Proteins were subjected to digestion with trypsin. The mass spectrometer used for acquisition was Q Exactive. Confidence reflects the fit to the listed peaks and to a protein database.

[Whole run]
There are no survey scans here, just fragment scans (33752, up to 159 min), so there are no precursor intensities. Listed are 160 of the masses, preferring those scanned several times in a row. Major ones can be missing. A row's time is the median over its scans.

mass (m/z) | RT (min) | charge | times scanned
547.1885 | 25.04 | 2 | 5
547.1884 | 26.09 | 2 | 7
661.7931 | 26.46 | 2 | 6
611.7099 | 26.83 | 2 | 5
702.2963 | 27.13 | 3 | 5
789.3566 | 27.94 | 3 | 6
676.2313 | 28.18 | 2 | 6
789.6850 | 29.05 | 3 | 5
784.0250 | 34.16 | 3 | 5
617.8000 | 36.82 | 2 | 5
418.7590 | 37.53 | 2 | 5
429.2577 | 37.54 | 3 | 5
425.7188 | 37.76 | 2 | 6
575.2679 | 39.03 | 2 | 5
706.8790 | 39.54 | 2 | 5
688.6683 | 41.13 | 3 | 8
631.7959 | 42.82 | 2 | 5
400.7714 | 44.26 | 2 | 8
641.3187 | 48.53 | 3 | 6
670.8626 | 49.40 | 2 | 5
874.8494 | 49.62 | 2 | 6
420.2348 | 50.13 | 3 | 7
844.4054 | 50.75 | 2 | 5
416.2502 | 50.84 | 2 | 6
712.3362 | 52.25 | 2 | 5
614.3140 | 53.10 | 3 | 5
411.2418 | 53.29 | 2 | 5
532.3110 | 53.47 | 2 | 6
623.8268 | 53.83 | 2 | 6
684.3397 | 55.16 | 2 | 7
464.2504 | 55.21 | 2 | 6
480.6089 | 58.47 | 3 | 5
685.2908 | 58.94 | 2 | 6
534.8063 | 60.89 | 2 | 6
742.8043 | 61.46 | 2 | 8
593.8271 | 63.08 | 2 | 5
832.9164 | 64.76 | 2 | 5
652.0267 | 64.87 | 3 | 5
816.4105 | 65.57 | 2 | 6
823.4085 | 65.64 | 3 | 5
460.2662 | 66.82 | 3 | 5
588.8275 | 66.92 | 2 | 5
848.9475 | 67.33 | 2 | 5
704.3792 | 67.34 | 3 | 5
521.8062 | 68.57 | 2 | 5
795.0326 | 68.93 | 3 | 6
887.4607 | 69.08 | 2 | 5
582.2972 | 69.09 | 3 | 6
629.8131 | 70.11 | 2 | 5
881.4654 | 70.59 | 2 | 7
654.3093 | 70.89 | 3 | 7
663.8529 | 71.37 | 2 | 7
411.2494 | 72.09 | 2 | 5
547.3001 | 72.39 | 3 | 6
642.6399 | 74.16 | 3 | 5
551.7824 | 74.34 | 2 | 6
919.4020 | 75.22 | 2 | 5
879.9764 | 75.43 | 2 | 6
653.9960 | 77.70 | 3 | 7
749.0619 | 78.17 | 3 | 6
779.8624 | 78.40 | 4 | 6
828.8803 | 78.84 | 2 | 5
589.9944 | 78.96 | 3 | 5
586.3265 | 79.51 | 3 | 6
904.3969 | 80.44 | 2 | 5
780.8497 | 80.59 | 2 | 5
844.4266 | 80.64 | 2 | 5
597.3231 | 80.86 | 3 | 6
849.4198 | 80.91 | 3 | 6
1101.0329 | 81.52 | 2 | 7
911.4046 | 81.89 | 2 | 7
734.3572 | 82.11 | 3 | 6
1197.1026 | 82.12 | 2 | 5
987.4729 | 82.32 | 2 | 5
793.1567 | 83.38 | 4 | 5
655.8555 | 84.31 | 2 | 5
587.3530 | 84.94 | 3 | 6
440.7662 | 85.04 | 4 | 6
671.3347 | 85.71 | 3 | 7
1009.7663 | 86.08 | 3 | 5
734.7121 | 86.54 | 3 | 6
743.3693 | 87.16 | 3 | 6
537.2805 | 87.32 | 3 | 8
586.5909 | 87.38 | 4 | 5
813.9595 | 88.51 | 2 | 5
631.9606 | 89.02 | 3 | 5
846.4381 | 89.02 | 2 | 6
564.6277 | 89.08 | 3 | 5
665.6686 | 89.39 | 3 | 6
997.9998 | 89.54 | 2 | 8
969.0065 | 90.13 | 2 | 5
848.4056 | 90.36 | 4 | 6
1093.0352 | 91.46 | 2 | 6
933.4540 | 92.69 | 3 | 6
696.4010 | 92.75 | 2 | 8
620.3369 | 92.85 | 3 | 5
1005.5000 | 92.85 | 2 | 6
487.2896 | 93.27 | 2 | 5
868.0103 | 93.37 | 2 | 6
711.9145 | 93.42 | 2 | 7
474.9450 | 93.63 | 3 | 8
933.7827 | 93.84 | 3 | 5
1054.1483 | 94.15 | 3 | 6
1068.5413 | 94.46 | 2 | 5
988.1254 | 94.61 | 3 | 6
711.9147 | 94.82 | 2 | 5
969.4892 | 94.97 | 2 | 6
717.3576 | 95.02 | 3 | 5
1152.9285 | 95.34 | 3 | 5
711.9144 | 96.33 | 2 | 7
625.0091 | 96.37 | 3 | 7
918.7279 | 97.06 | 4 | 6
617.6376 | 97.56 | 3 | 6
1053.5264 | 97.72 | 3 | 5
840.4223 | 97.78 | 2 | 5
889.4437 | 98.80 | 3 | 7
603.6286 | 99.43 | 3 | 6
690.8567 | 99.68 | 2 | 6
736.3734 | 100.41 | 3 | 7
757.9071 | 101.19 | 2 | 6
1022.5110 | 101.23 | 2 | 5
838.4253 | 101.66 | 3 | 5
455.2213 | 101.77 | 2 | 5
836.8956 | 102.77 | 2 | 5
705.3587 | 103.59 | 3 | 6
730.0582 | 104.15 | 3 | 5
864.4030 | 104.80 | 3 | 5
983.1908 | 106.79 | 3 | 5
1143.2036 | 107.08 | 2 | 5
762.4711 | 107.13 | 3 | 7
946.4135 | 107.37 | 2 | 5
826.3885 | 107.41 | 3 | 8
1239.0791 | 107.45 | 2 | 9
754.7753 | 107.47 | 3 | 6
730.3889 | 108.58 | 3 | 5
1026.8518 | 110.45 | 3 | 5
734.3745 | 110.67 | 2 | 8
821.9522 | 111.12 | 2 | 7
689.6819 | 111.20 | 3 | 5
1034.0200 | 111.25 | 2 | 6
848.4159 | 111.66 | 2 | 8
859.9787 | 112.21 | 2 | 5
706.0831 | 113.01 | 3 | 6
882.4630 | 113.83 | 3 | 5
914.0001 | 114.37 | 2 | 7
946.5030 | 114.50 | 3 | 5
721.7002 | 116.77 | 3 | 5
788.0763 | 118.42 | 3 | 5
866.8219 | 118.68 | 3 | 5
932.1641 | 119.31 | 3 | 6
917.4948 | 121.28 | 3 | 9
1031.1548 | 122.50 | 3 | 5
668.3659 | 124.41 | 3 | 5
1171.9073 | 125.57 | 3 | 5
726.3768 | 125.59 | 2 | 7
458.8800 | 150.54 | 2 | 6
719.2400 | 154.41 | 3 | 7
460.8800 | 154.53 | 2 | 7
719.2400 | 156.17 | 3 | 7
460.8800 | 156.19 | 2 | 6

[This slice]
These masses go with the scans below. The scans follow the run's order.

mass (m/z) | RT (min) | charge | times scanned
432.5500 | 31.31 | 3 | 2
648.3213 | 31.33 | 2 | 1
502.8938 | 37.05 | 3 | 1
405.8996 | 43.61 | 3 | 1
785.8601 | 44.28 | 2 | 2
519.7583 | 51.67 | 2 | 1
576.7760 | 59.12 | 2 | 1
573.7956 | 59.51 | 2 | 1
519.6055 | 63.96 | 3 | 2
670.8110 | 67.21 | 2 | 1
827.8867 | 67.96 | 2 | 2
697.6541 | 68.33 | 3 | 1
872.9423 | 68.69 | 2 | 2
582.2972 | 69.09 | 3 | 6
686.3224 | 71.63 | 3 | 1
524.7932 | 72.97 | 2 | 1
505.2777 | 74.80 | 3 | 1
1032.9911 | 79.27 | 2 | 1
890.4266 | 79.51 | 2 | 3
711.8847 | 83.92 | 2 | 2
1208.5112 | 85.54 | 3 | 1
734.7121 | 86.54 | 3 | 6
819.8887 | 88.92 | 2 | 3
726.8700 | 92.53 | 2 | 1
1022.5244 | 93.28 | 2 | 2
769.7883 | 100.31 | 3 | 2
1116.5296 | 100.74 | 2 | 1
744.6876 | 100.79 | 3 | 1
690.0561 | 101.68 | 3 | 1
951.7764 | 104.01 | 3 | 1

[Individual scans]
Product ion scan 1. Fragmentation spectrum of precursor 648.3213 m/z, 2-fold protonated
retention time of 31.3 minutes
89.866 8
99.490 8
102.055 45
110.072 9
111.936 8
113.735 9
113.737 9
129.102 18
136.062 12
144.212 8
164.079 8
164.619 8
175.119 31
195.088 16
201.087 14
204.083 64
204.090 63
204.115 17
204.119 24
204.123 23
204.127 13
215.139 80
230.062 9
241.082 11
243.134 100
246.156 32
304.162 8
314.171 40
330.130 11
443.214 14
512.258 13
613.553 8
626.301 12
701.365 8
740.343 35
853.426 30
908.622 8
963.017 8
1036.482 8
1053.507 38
Fragment ions:
- y1, 175.119
- y2, 246.156
- y4, 512.258
- y5, 626.301
- y6, 740.343
- y7, 853.426
- y9, 1053.507
- b2, 243.134
- b3, 314.171
- b4, 443.214
- y9-17, 1036.482
- a2, 215.139
- internal EA, 201.087
- internal EAE, 330.130
- immonium E, 102.055
- immonium H, 110.072
Ranking:
1) LEAELNNHEAR [confident]

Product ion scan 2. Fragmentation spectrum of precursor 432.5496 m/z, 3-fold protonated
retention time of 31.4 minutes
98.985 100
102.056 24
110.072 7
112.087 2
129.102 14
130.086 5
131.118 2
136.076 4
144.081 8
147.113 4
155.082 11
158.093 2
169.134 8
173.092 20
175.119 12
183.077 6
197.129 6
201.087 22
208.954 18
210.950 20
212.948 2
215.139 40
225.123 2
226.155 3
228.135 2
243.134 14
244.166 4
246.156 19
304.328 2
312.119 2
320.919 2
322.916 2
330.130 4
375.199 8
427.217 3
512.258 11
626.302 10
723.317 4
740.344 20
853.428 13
The same neutral mass as scan 1, in a different charge state and at about the same time. Recurring here: scan 1's b2, y1, y2, y4, y5, y6 and y7.
Fragment ions:
- y1, 175.119
- y2, 246.156
- y3, 375.199
- y4, 512.258
- y5, 626.302
- y6, 740.344
- y7, 853.428
- y7^2, 427.217
- b2, 243.134
- y1-17, 158.093
- y6-17, 723.317
- b2-18, 225.123
- a2, 215.139
- internal EAE-18, 312.119
- internal EAE, 330.130
- immonium E, 102.056
- immonium H, 110.072
- immonium R-17, 112.087
Ranking:
1) LEAELNNHEAR [confident]

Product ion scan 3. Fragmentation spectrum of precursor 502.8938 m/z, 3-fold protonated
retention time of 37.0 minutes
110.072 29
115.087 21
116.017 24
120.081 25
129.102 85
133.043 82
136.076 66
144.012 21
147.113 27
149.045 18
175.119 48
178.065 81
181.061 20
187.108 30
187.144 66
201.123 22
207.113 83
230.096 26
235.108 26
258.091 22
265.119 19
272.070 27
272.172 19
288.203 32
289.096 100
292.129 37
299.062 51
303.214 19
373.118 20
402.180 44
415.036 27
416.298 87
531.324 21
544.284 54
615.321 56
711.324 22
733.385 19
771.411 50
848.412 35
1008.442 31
Fragment ions:
- y1, 147.113
- y2, 303.214
- y3, 416.298
- y4, 531.324
- y6, 733.385
- y7, 848.412
- y8, 1008.442
- b2, 289.096
- b3, 402.180
- y1-18, 129.102
- b2-17, 272.070
- a1, 133.043
- internal PC(cam)D, 373.118
Ranking:
1) C(cam)QLPC(cam)DSDDIRK [confident]
Another precursor seems to contribute: SFGVAPGQSR, 2+, precursor 503.26. Ions: y1 175.119, b2 235.108, b3 292.129, y5 544.284, y6 615.321, y8 771.411

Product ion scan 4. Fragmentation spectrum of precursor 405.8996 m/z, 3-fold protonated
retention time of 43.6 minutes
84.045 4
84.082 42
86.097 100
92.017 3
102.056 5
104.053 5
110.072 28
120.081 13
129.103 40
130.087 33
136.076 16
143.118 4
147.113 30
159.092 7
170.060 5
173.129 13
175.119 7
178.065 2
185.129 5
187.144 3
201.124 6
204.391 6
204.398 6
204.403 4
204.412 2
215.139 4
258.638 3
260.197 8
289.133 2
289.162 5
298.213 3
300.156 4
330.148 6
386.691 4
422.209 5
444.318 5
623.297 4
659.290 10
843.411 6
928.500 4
Fragment ions:
- y1, 147.113
- y2, 260.197
- y3^2, 187.144
- y4, 444.318
- b5, 659.290
- b5^2, 330.148
- b6^2, 386.691
- b7, 843.411
- b7^2, 422.209
- y1-18, 129.103
- y1-17, 130.087
- internal IA, 185.129
- internal IAL, 298.213
- internal DIA, 300.156
- immonium K-17, 84.082
- immonium L/I, 86.097
- immonium H, 110.072
- immonium Y, 136.076
Ranking:
1) RYSHDIALLK [fairly confident]

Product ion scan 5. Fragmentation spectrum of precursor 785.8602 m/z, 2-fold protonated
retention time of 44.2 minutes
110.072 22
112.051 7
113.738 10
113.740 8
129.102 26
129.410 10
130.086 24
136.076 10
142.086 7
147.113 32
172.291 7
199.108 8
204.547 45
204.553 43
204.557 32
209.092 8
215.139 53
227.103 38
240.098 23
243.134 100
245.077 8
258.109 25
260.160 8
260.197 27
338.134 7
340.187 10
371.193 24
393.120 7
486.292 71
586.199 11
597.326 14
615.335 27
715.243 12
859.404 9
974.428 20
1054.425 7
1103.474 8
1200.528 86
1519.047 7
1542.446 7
Fragment ions:
- y1, 147.113
- y2, 260.197
- y4, 486.292
- y5, 615.335
- y7, 859.404
- y8, 974.428
- y9, 1103.474
- y10, 1200.528
- b2, 243.134
- b3, 371.193
- y1-18, 129.102
- y1-17, 130.086
- y5-18, 597.326
- a2, 215.139
- internal PE-28, 199.108
- internal PE-18, 209.092
- internal PE, 227.103
- internal EQ-18, 240.098
- internal ED, 245.077
- internal EQ, 258.109
- internal PEI, 340.187
- internal PEDED, 586.199
- internal PEDEDE, 715.243
Ranking:
1) IEQPEDEDEPEIK [confident]

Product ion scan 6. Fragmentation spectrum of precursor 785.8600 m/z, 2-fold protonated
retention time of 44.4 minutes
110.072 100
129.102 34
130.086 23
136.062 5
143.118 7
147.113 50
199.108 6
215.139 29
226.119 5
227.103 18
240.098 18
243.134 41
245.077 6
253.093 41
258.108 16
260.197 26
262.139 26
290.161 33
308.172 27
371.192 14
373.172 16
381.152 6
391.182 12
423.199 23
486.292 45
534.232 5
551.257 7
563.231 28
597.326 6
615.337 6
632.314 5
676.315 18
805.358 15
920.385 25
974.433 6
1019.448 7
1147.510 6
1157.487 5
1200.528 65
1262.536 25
The same precursor as scan 5 and at about the same time. Recurring here: scan 5's b2, b3, y1, y2, y4, y5, y8 and y10.
Fragment ions:
- y1, 147.113
- y2, 260.197
- y4, 486.292
- y5, 615.337
- y8, 974.433
- y10, 1200.528
- b2, 243.134
- b3, 371.192
- y1-18, 129.102
- y1-17, 130.086
- y5-18, 597.326
- a2, 215.139
Ranking:
1) IEQPEDEDEPEIK [confident]

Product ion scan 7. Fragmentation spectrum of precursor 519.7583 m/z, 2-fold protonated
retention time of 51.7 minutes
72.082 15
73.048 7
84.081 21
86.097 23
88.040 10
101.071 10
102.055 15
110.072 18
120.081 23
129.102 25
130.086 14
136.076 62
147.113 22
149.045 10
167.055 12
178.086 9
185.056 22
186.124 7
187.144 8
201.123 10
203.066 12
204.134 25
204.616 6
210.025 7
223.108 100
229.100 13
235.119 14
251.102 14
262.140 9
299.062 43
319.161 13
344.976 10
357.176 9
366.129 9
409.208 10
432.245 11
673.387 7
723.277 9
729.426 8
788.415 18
Fragment ions:
- y1, 147.113
- y2, 204.134
- y3, 319.161
- y4, 432.245
- y6, 673.387
- y7, 788.415
- b2, 251.102
- b3, 366.129
- y1-18, 129.102
- y1-17, 130.086
- y2-18, 186.124
- a2, 223.108
- internal DLQ, 357.176
- immonium K-17, 84.081
- immonium L/I, 86.097
- immonium D, 88.040
- immonium Q, 101.071
- immonium Y, 136.076
Ranking:
1) SYDLQLDGK [confident]

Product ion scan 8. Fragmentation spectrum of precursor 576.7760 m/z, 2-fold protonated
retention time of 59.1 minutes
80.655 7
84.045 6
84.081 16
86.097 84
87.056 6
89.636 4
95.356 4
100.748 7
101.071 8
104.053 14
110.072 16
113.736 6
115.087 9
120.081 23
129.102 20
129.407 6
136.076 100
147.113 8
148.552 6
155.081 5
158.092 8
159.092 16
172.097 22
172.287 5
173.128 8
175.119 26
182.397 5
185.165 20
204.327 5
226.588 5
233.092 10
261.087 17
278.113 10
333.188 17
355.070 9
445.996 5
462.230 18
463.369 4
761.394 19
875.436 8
Fragment ions:
- y1, 175.119
- y3, 333.188
- y4, 462.230
- y6, 761.394
- y7, 875.436
- b2, 278.113
- y1-17, 158.092
- b2-17, 261.087
- immonium E-18, 84.045
- immonium L/I, 86.097
- immonium N, 87.056
- immonium Y, 136.076
- immonium W, 159.092
Ranking:
1) YNNWLESAR [confident]

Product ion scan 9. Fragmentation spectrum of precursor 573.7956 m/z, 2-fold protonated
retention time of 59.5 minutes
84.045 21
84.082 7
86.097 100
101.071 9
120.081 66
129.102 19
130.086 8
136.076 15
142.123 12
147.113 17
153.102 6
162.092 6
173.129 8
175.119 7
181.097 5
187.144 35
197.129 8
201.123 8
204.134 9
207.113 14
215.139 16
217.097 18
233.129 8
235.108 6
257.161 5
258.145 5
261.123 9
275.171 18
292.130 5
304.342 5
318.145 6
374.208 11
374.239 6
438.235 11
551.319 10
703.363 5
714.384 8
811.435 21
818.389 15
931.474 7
Fragment ions:
- y1, 147.113
- y2, 275.171
- y3, 438.235
- y4, 551.319
- y5, 714.384
- y6, 811.435
- b2, 235.108
- y1-18, 129.102
- y1-17, 130.086
- y2-18, 257.161
- y2-17, 258.145
- b2-18, 217.097
- b3-18, 318.145
- a2, 207.113
- internal PY-28, 233.129
- internal PY, 261.123
- internal YQ, 292.130
- internal PYL, 374.208
- immonium Q-17, 84.045
- immonium K-17, 84.082
- immonium L/I, 86.097
- immonium Q, 101.071
- immonium F, 120.081
- immonium Y, 136.076
Ranking:
1) FSTPYLYQK [confident]

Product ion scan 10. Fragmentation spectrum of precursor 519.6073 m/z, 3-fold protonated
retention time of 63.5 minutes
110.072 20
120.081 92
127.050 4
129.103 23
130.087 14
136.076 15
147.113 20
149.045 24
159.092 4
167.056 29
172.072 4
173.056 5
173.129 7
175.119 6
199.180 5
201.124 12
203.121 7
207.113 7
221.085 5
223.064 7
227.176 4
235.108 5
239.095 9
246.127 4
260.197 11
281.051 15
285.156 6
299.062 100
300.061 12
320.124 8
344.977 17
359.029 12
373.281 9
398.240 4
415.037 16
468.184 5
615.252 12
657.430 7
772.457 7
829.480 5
Fragment ions:
- y1, 147.113
- y2, 260.197
- y3, 373.281
- y6, 657.430
- y7, 772.457
- y8, 829.480
- b2, 235.108
- b6, 615.252
- y1-18, 129.103
- y1-17, 130.087
- a2, 207.113
- internal GNI, 285.156
- internal GNIL, 398.240
- immonium H, 110.072
- immonium F, 120.081
Ranking:
1) FSAHGDLGDGNILLK [confident]

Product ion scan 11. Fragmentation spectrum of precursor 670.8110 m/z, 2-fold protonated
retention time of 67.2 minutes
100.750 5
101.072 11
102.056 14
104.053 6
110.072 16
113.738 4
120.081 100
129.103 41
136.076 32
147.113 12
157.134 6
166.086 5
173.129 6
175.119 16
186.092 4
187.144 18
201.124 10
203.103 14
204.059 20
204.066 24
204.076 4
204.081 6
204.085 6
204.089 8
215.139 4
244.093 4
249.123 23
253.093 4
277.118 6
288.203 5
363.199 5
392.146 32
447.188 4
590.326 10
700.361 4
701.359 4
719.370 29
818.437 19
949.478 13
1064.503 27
Fragment ions:
- y1, 175.119
- y3, 363.199
- y5, 590.326
- y6, 719.370
- y7, 818.437
- y8, 949.478
- y9, 1064.503
- b2, 277.118
- b3, 392.146
- y6-18, 701.359
- a2, 249.123
- internal LT-28, 187.144
- internal LT, 215.139
- internal EN, 244.093
- immonium E, 102.056
- immonium M, 104.053
- immonium F, 120.081
Ranking:
1) FEDMVENLTSR [confident]

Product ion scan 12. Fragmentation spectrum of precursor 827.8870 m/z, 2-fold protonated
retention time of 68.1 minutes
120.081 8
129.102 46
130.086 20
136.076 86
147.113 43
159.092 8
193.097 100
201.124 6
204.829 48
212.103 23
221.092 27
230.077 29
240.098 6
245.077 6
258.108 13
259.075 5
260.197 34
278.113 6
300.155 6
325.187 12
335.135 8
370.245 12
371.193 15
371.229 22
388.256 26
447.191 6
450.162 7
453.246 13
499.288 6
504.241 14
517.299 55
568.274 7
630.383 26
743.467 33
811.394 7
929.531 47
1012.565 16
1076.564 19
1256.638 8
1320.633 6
Fragment ions:
- y1, 147.113
- y2, 260.197
- y3, 388.256
- y4, 517.299
- y5, 630.383
- y6, 743.467
- y8, 929.531
- y9, 1076.564
- y11, 1320.633
- b2, 221.092
- b3, 335.135
- b4, 450.162
- y1-18, 129.102
- y1-17, 130.086
- y3-18, 370.245
- y3-17, 371.229
- y4-18, 499.288
- y9-64, 1012.565
- y11-64, 1256.638
- a2, 193.097
- internal ND, 230.077
- internal EQ-18, 240.098
- internal DE, 245.077
- internal EQ, 258.108
- internal YN, 278.113
- internal GEL, 300.155
- internal IEQ, 371.193
- internal M(ox)GEL, 447.191
- immonium Y, 136.076
Ranking:
1) GYNDEM(ox)GELIEQLK [confident]

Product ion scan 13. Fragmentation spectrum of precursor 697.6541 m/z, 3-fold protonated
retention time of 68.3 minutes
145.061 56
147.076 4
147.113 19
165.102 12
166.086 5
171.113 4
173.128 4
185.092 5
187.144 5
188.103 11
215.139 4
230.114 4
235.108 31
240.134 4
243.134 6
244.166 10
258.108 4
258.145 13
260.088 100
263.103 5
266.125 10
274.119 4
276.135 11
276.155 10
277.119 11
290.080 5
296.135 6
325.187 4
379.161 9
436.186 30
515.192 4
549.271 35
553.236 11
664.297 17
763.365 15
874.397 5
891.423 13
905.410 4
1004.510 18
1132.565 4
Fragment ions:
- y1, 147.113
- y2, 276.155
- y3, 436.186
- y4, 549.271
- y5, 664.297
- y6, 763.365
- y7, 891.423
- y8, 1004.510
- y9, 1132.565
- b2, 145.061
- b3, 260.088
- y2-18, 258.145
- y7-17, 874.397
- internal QE-28, 230.114
- internal DF-28, 235.108
- internal QE, 258.108
- internal DF, 263.103
- internal HQ, 266.125
- internal FQ, 276.135
- internal C(cam)E, 290.080
- internal SAH, 296.135
Ranking:
1) SGDFQESAHQLQVDLC(cam)EK [confident]

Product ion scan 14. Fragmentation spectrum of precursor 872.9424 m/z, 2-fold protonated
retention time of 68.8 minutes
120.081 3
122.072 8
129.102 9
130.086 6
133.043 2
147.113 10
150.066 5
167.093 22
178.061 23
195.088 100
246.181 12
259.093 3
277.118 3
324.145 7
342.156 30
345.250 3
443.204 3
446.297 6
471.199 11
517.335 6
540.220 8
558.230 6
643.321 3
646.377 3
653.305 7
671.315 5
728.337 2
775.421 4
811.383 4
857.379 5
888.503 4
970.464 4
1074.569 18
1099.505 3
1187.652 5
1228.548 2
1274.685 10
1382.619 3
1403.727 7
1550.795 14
Fragment ions:
- y1, 147.113
- y2, 246.181
- y3, 345.250
- y4, 446.297
- y5, 517.335
- y6, 646.377
- y7, 775.421
- y8, 888.503
- y10, 1074.569
- y11, 1187.652
- y12, 1274.685
- y13, 1403.727
- y14, 1550.795
- b2, 195.088
- b3, 342.156
- b4, 471.199
- b5, 558.230
- b6, 671.315
- b7, 728.337
- b8, 857.379
- b9, 970.464
- b10, 1099.505
- b11, 1228.548
- y1-18, 129.102
- y1-17, 130.086
- b3-18, 324.145
- b5-18, 540.220
- b6-18, 653.305
- b13-18, 1382.619
- a2, 167.093
- a4, 443.204
- a6, 643.321
- internal EE, 259.093
- internal FE, 277.118
- immonium F, 120.081
Ranking:
1) GHFESIGEIEEATVVK [confident]

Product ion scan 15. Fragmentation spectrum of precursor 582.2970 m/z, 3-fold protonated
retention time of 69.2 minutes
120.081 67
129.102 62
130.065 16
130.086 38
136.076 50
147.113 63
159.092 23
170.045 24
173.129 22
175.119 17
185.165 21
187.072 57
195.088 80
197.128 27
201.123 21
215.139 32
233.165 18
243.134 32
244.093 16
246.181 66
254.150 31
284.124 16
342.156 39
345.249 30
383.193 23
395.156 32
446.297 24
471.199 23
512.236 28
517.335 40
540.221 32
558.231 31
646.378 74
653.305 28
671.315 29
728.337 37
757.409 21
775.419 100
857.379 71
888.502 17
Same neutral mass as scan 14, in a different charge state and at about the same time. Shared peaks include that scan's y1, y2, y3, y4, y5, y6, y7 and y8.
Fragment ions:
- y1, 147.113
- y2, 246.181
- y3, 345.249
- y3^2, 173.129
- y4, 446.297
- y5, 517.335
- y6, 646.378
- y7, 775.419
- y8, 888.502
- b2, 195.088
- b3, 342.156
- b4, 471.199
- b5, 558.231
- b6, 671.315
- b7, 728.337
- b8, 857.379
- y1-18, 129.102
- y1-17, 130.086
- y4-17^2, 215.139
- y7-18, 757.409
- b5-18, 540.221
- b6-18, 653.305
- internal GE, 187.072
- internal SI, 201.123
- internal EI, 243.134
- immonium F, 120.081
Ranking:
1) GHFESIGEIEEATVVK [confident]

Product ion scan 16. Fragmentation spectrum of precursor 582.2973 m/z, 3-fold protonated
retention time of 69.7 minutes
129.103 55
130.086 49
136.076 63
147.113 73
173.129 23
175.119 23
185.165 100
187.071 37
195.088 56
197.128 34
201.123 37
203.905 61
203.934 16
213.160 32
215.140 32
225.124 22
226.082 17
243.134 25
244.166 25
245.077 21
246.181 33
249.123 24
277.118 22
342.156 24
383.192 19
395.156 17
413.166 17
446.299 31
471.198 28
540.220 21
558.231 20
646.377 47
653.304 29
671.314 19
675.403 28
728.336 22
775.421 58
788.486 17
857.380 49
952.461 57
The same neutral mass as scan 14, at another charge. The peaks in common include that scan's b6, b7, b8, y1, y2, y4, y6 and y7.
Fragment ions:
- y1, 147.113
- y2, 246.181
- y3^2, 173.129
- y4, 446.299
- y6, 646.377
- y7, 775.421
- b2, 195.088
- b3, 342.156
- b4, 471.198
- b5, 558.231
- b6, 671.314
- b7, 728.336
- b8, 857.380
- y1-18, 129.103
- y1-17, 130.086
- y4-17^2, 215.140
- b5-18, 540.220
- b6-18, 653.304
- b9-18, 952.461
- internal GE, 187.071
- internal SI, 201.123
- internal EI-18, 225.124
- internal EI, 243.134
- internal FE-28, 249.123
- internal FE, 277.118
Ranking:
1) GHFESIGEIEEATVVK [confident]

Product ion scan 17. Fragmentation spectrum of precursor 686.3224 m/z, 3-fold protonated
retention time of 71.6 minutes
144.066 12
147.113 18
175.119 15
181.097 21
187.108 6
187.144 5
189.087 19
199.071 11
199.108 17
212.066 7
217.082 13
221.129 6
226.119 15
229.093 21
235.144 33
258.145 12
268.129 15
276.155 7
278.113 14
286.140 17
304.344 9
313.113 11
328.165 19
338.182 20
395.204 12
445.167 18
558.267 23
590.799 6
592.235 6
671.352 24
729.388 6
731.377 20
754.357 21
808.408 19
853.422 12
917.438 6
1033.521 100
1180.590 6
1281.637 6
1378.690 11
Fragment ions:
- y1, 175.119
- y3, 395.204
- y4, 558.267
- y5, 671.352
- y6, 808.408
- y8, 1033.521
- y9, 1180.590
- y9^2, 590.799
- y10, 1281.637
- y11, 1378.690
- b2, 217.082
- b4, 445.167
- b5, 592.235
- b2-18, 199.071
- b3-18, 313.113
- a2, 189.087
- internal PT-18, 181.097
- internal PT, 199.108
- internal PQ, 226.119
- internal NN, 229.093
- internal SPT-18, 268.129
- internal SPT, 286.140
Ranking:
1) DTNNFSPTFPQHLYYGR [confident]

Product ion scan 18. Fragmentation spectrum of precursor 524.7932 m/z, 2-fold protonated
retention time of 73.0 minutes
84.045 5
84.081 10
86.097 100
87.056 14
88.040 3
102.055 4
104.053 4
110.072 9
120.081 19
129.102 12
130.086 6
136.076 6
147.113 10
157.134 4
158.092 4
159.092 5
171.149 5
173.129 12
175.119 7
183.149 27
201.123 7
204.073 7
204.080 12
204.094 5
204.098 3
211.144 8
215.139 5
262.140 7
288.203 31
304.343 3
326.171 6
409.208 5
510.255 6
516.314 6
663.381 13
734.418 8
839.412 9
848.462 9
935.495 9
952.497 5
Fragment ions:
- y1, 175.119
- y2, 288.203
- y4, 516.314
- y5, 663.381
- y6, 734.418
- y7, 848.462
- y8, 935.495
- b2, 201.123
- y1-17, 158.092
- a2, 173.129
- immonium L/I, 86.097
- immonium N, 87.056
- immonium D, 88.040
- immonium F, 120.081
Ranking:
1) LSNAFLDLR [confident]

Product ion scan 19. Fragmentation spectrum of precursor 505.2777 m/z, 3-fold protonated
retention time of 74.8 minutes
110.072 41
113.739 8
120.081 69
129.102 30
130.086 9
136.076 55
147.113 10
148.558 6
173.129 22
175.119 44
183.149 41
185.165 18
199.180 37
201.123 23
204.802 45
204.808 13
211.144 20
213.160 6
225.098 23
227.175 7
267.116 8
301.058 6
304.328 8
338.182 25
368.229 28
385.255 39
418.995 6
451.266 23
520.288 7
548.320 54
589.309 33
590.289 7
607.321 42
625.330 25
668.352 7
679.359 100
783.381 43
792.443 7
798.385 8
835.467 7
Fragment ions:
- y1, 175.119
- y3, 385.255
- y4, 548.320
- y5, 679.359
- y6, 792.443
- b2, 225.098
- b3, 338.182
- b4, 451.266
- b6, 625.330
- b8, 835.467
- y3-17, 368.229
- b5-18, 520.288
- b6-18, 607.321
- internal SI-28, 173.129
- internal PI-28, 183.149
- internal IL-28, 199.180
- internal SI, 201.123
- internal PI, 211.144
- internal IL, 227.175
- immonium H, 110.072
- immonium Y, 136.076
Ranking:
1) HSILSSPIMYPLR [confident]

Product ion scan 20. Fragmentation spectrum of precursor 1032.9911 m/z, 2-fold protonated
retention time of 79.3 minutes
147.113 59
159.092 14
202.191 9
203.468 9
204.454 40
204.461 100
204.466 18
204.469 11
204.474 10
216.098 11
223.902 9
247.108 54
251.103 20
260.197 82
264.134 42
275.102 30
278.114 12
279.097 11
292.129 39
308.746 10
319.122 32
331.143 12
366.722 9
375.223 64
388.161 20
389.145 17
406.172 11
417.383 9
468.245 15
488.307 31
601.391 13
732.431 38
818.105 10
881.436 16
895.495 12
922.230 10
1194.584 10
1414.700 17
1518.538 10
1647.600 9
Fragment ions:
- y1, 147.113
- y2, 260.197
- y3, 375.223
- y4, 488.307
- y5, 601.391
- y6, 732.431
- y7, 895.495
- y11, 1414.700
- b2, 292.129
- b3, 406.172
- b2-17, 275.102
- b3-18, 388.161
- b3-17, 389.145
- a2, 264.134
- internal YN, 278.114
Ranking:
1) QYNSGTYNNQYMLLDLK [confident]

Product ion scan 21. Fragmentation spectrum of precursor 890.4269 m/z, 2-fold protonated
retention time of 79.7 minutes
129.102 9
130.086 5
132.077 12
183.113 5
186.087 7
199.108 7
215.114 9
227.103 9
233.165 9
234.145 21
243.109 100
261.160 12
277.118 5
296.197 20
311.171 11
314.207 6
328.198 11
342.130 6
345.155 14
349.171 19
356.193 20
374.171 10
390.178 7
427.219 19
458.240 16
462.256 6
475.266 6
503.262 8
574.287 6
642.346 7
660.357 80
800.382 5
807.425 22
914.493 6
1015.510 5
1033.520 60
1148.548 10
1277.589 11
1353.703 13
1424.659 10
Fragment ions:
- y2, 234.145
- y3, 349.171
- y4, 462.256
- y6, 660.357
- y7, 807.425
- y9, 1033.520
- y10, 1148.548
- y11, 1277.589
- y12, 1424.659
- b3, 243.109
- b4, 356.193
- b5, 503.262
- y1-18, 129.102
- y1-17, 130.086
- y6-18, 642.346
- y9-18, 1015.510
- a3, 215.114
- a4, 328.198
- a5, 475.266
- internal GQ, 186.087
- internal PT, 199.108
- internal PE, 227.103
- internal LF-28, 233.165
- internal LF, 261.160
- internal FE, 277.118
- internal EDP, 342.130
- internal PEF, 374.171
- internal PTID, 427.219
Ranking:
1) GGQLFEDPEFPTIDSK [confident]

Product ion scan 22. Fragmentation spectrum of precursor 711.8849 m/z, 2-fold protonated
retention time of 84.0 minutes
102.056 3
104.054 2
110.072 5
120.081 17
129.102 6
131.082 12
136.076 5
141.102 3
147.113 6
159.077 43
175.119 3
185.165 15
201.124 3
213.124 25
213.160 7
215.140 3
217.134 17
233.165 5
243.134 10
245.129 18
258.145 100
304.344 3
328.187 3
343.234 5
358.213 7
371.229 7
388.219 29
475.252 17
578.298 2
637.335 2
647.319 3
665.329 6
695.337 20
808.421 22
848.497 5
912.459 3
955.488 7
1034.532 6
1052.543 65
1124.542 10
Fragment ions:
- y1, 147.113
- y4, 388.219
- y5, 475.252
- y7, 695.337
- y8, 808.421
- y9, 955.488
- y10, 1052.543
- b2, 159.077
- b3, 258.145
- b4, 371.229
- y1-18, 129.102
- y10-18, 1034.532
- a2, 131.082
- a4, 343.234
- internal VL-28, 185.165
- internal VL, 213.160
- internal PF-28, 217.134
- internal PF, 245.129
- internal LPF, 358.213
- internal PFLGY, 578.298
- internal PFLGYS, 665.329
- immonium F, 120.081
- immonium Y, 136.076
Ranking:
1) SAVLPFLGYSPSGK [confident]

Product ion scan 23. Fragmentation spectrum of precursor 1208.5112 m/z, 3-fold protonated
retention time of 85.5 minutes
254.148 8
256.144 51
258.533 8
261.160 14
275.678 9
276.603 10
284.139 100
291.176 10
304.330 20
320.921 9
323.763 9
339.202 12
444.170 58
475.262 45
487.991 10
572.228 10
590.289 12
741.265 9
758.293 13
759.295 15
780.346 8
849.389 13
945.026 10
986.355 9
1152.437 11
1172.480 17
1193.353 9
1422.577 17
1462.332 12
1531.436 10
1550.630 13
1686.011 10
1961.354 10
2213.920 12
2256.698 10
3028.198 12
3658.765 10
Fragment ions:
- y4, 475.262
- y5, 590.289
- y7, 849.389
- y9, 1172.480
- y11, 1422.577
- y12, 1550.630
- b2, 261.160
- internal PLQ, 339.202
- internal PWC(cam), 444.170
- internal PWC(cam)Q, 572.228
- internal PWC(cam)QAD, 758.293
Ranking:
1) FIPWC(cam)QADGSYSPLQC(cam)YQSYC(cam)YC(cam)VDRDGK [fairly confident]

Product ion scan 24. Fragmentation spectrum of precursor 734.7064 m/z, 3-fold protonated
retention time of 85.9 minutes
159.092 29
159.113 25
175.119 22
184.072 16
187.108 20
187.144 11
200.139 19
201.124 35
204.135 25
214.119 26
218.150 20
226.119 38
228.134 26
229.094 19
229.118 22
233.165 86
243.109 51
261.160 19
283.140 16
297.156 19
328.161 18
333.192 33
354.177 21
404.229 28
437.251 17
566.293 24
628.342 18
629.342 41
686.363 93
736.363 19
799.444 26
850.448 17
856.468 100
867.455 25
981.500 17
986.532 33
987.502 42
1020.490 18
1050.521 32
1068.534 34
Fragment ions:
- y2, 333.192
- y3, 404.229
- y5, 629.342
- y6, 686.363
- y7, 799.444
- y8, 856.468
- y9, 987.502
- b2, 187.108
- b4, 437.251
- b5, 566.293
- b8, 867.455
- b9, 981.500
- b10, 1068.534
- b7-18, 736.363
- b10-18, 1050.521
- a2, 159.113
- internal LN-28, 200.139
- internal PQ, 226.119
- internal LN, 228.134
- internal GPQ, 283.140
- internal PQA, 297.156
- internal GPQA, 354.177
- immonium W, 159.092
Ranking:
1) SVLHESTLNSFMGLGPQAWK [confident]

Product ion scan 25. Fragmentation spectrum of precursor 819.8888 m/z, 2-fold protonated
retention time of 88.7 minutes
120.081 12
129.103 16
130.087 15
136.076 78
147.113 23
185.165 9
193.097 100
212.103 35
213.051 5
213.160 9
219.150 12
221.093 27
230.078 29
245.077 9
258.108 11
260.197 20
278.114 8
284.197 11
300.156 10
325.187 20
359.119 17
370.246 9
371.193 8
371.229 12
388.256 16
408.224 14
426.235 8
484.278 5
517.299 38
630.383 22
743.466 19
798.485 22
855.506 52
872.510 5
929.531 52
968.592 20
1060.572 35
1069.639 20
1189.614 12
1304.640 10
Relative to scan 12, this peptide measures about 16.00 Da lighter. Shared peaks include scan 12's b2, y1, y2, y3, y4, y5, y6 and y8. Shifted by that mass: scan 12's y9 to 1060.572, y11 to 1304.640.
Fragment ions:
- y1, 147.113
- y2, 260.197
- y3, 388.256
- y4, 517.299
- y5, 630.383
- y6, 743.466
- y7, 872.510
- y8, 929.531
- y9, 1060.572
- y10, 1189.614
- y11, 1304.640
- b2, 221.093
- y1-18, 129.103
- y1-17, 130.087
- y3-18, 370.246
- y3-17, 371.229
- a2, 193.097
- internal ND, 230.078
- internal DE, 245.077
- internal EQ, 258.108
- internal YN, 278.114
- internal GEL, 300.156
- internal NDE, 359.119
- internal IEQ, 371.193
- internal LIEQ, 484.278
- immonium Y, 136.076
Ranking:
1) GYNDEMGELIEQLK [confident]

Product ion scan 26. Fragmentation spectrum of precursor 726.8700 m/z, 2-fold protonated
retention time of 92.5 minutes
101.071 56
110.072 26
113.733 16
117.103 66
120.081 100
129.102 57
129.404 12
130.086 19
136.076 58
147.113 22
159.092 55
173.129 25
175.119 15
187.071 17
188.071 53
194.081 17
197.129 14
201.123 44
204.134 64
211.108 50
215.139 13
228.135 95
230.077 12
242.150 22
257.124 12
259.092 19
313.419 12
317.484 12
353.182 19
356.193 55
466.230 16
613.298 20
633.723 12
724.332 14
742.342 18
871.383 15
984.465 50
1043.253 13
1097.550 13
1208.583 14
Fragment ions:
- y1, 147.113
- y2, 204.134
- y4, 466.230
- y5, 613.298
- y6, 742.342
- y7, 871.383
- y8, 984.465
- y9, 1097.550
- b2, 228.135
- b3, 356.193
- y1-18, 129.102
- y1-17, 130.086
- y6-18, 724.332
- y10-17, 1208.583
- b2-17, 211.108
- internal QL, 242.150
- internal QQ, 257.124
- internal EE, 259.092
- immonium Q, 101.071
- immonium F, 120.081
Ranking:
1) VQQLLEEFFDGK [confident]

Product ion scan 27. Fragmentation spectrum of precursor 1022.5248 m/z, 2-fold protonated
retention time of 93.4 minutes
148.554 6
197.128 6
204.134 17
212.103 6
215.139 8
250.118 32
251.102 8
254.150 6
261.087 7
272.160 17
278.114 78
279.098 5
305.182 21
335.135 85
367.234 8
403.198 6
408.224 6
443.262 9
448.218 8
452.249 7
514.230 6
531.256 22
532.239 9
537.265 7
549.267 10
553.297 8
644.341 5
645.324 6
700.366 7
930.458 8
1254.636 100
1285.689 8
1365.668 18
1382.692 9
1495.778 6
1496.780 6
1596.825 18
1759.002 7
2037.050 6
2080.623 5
Fragment ions:
- y2, 204.134
- y3, 305.182
- y4, 452.249
- y5, 553.297
- y6, 700.366
- y8, 930.458
- y11, 1254.636
- y12, 1382.692
- y13, 1495.778
- y14, 1596.825
- b2, 278.114
- b3, 335.135
- b4, 448.218
- b5, 549.267
- y12-17, 1365.668
- b2-17, 261.087
- b5-18, 531.256
- b5-17, 532.239
- b6-18, 644.341
- b6-17, 645.324
- a2, 250.118
- internal LT-18, 197.128
- internal PN, 212.103
- internal LT, 215.139
- internal GLT-18, 254.150
- internal GLT, 272.160
- y13 iso1, 1496.780
Ranking:
1) NYGLTLQPNLTEFTFTGK [confident]

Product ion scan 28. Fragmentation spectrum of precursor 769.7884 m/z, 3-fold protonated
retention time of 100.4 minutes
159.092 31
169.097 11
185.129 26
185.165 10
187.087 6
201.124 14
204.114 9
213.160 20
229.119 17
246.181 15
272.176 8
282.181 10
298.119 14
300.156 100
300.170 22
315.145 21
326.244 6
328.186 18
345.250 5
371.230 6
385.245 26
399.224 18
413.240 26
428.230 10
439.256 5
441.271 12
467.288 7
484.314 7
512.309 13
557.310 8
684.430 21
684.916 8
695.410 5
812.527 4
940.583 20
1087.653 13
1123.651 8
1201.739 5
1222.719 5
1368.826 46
Fragment ions:
- y2, 246.181
- y3, 345.250
- y6, 684.430
- y7, 812.527
- y9, 940.583
- y10, 1087.653
- y13, 1368.826
- y13^2, 684.916
- b2, 185.129
- b3, 300.156
- b4, 413.240
- b5, 512.309
- a4, 385.245
- a5, 484.314
- internal PA, 169.097
- internal LV-28, 185.165
- internal DL-28, 201.124
- internal LV, 213.160
- internal DL, 229.119
- internal LW-28, 272.176
- internal PAL, 282.181
- internal LW, 300.170
- internal WQ, 315.145
- internal LVL, 326.244
- internal DLV, 328.186
- internal ADLV, 399.224
- internal LWQ, 428.230
- internal PEIV, 439.256
- internal DLVL, 441.271
- internal PALFGA, 557.310
- immonium W, 159.092
Ranking:
1) LADLVLWQPALFGAKPEIVVK [confident]

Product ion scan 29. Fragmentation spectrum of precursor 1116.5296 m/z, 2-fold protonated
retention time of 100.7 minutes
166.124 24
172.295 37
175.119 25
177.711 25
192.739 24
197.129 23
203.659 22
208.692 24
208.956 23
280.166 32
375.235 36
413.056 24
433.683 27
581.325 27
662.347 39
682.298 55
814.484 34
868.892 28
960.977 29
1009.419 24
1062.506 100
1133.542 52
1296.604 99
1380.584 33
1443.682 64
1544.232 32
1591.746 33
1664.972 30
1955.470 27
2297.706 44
Fragment ions:
- y1, 175.119
- y3, 375.235
- y6, 662.347
- y10, 1062.506
- y11, 1133.542
- y12, 1296.604
- y13, 1443.682
Ranking:
1) EQSPVTFFYAGLDDTADSLR [fairly confident]

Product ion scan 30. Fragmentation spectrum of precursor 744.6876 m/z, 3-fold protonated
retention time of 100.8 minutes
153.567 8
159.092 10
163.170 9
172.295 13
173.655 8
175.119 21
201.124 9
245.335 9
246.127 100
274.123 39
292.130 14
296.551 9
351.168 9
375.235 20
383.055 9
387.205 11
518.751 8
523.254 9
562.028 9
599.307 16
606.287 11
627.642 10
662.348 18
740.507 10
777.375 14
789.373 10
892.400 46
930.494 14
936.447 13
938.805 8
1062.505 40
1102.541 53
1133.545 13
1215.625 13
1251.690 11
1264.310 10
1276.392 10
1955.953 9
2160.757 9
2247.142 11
The same neutral mass as scan 29, in a different charge state and at about the same time. Shared peaks include that scan's y1, y3, y6, y10 and y11.
Fragment ions:
- y1, 175.119
- y3, 375.235
- y6, 662.348
- y7, 777.375
- y8, 892.400
- y10, 1062.505
- y11, 1133.545
- b7, 789.373
- b8, 936.447
- b5-18, 523.254
- internal YAG, 292.130
Ranking:
1) EQSPVTFFYAGLDDTADSLR [fairly confident]

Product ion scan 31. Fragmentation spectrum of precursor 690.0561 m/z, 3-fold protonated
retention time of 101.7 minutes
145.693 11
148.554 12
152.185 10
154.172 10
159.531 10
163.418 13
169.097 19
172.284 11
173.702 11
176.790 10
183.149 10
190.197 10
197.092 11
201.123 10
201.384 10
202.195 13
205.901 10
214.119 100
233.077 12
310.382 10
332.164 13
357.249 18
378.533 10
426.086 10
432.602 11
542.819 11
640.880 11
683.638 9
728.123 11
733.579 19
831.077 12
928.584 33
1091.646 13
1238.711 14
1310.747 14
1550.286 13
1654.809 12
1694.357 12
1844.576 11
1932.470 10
Fragment ions:
- y3, 357.249
- y9, 928.584
- y10, 1091.646
- y11, 1238.711
- b2, 214.119
- b2-17, 197.092
- internal SIM, 332.164
Ranking:
1) VNITSIMAFYTGITAKPLK [fairly confident]

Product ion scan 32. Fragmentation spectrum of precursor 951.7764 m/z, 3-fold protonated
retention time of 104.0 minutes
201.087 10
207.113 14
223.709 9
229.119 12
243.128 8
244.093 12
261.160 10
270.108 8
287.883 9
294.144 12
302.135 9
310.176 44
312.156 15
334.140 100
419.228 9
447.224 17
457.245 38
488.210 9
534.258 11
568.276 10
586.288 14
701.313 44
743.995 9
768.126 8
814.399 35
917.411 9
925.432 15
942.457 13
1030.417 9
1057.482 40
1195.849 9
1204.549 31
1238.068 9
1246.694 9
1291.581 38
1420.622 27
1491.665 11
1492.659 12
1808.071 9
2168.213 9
Fragment ions:
- y2, 310.176
- y3, 457.245
- y4, 586.288
- y5, 701.313
- y6, 814.399
- y7, 942.457
- y8, 1057.482
- y9, 1204.549
- y10, 1291.581
- y11, 1420.622
- y12, 1491.665
- b3, 334.140
- b4, 447.224
- b5, 534.258
- y4-18, 568.276
- y7-17, 925.432
- a4, 419.228
- internal AE, 201.087
- internal VE, 229.119
- internal DQ, 244.093
- internal FL, 261.160
- internal TAE, 302.135
- y12 iso1, 1492.659
Ranking:
1) ADFLSGTNGAVEVTAESFDQIDEFYK [confident]

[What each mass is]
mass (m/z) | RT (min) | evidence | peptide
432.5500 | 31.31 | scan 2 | LEAELNNHEAR
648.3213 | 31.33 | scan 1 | LEAELNNHEAR
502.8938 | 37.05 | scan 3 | C(cam)QLPC(cam)DSDDIRK
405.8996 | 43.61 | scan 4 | RYSHDIALLK
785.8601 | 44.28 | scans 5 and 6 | IEQPEDEDEPEIK
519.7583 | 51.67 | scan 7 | SYDLQLDGK
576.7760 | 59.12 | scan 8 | YNNWLESAR
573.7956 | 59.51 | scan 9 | FSTPYLYQK
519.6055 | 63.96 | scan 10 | FSAHGDLGDGNILLK
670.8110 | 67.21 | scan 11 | FEDMVENLTSR
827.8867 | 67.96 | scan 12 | GYNDEM(ox)GELIEQLK
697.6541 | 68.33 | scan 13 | SGDFQESAHQLQVDLC(cam)EK
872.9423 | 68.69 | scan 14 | GHFESIGEIEEATVVK
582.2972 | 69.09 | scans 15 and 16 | GHFESIGEIEEATVVK
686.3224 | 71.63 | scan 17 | DTNNFSPTFPQHLYYGR
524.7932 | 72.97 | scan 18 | LSNAFLDLR
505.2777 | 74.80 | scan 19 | HSILSSPIMYPLR
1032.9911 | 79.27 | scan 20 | QYNSGTYNNQYMLLDLK
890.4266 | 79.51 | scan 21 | GGQLFEDPEFPTIDSK
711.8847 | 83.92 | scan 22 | SAVLPFLGYSPSGK
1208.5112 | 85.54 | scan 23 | FIPWC(cam)QADGSYSPLQC(cam)YQSYC(cam)YC(cam)VDRDGK
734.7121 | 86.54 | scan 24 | SVLHESTLNSFMGLGPQAWK
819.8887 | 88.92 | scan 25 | GYNDEMGELIEQLK
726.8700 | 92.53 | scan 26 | VQQLLEEFFDGK
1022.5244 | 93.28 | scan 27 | NYGLTLQPNLTEFTFTGK
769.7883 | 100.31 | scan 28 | LADLVLWQPALFGAKPEIVVK
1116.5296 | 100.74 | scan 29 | EQSPVTFFYAGLDDTADSLR
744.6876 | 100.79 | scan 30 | EQSPVTFFYAGLDDTADSLR
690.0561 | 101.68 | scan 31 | VNITSIMAFYTGITAKPLK
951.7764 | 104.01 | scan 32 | ADFLSGTNGAVEVTAESFDQIDEFYK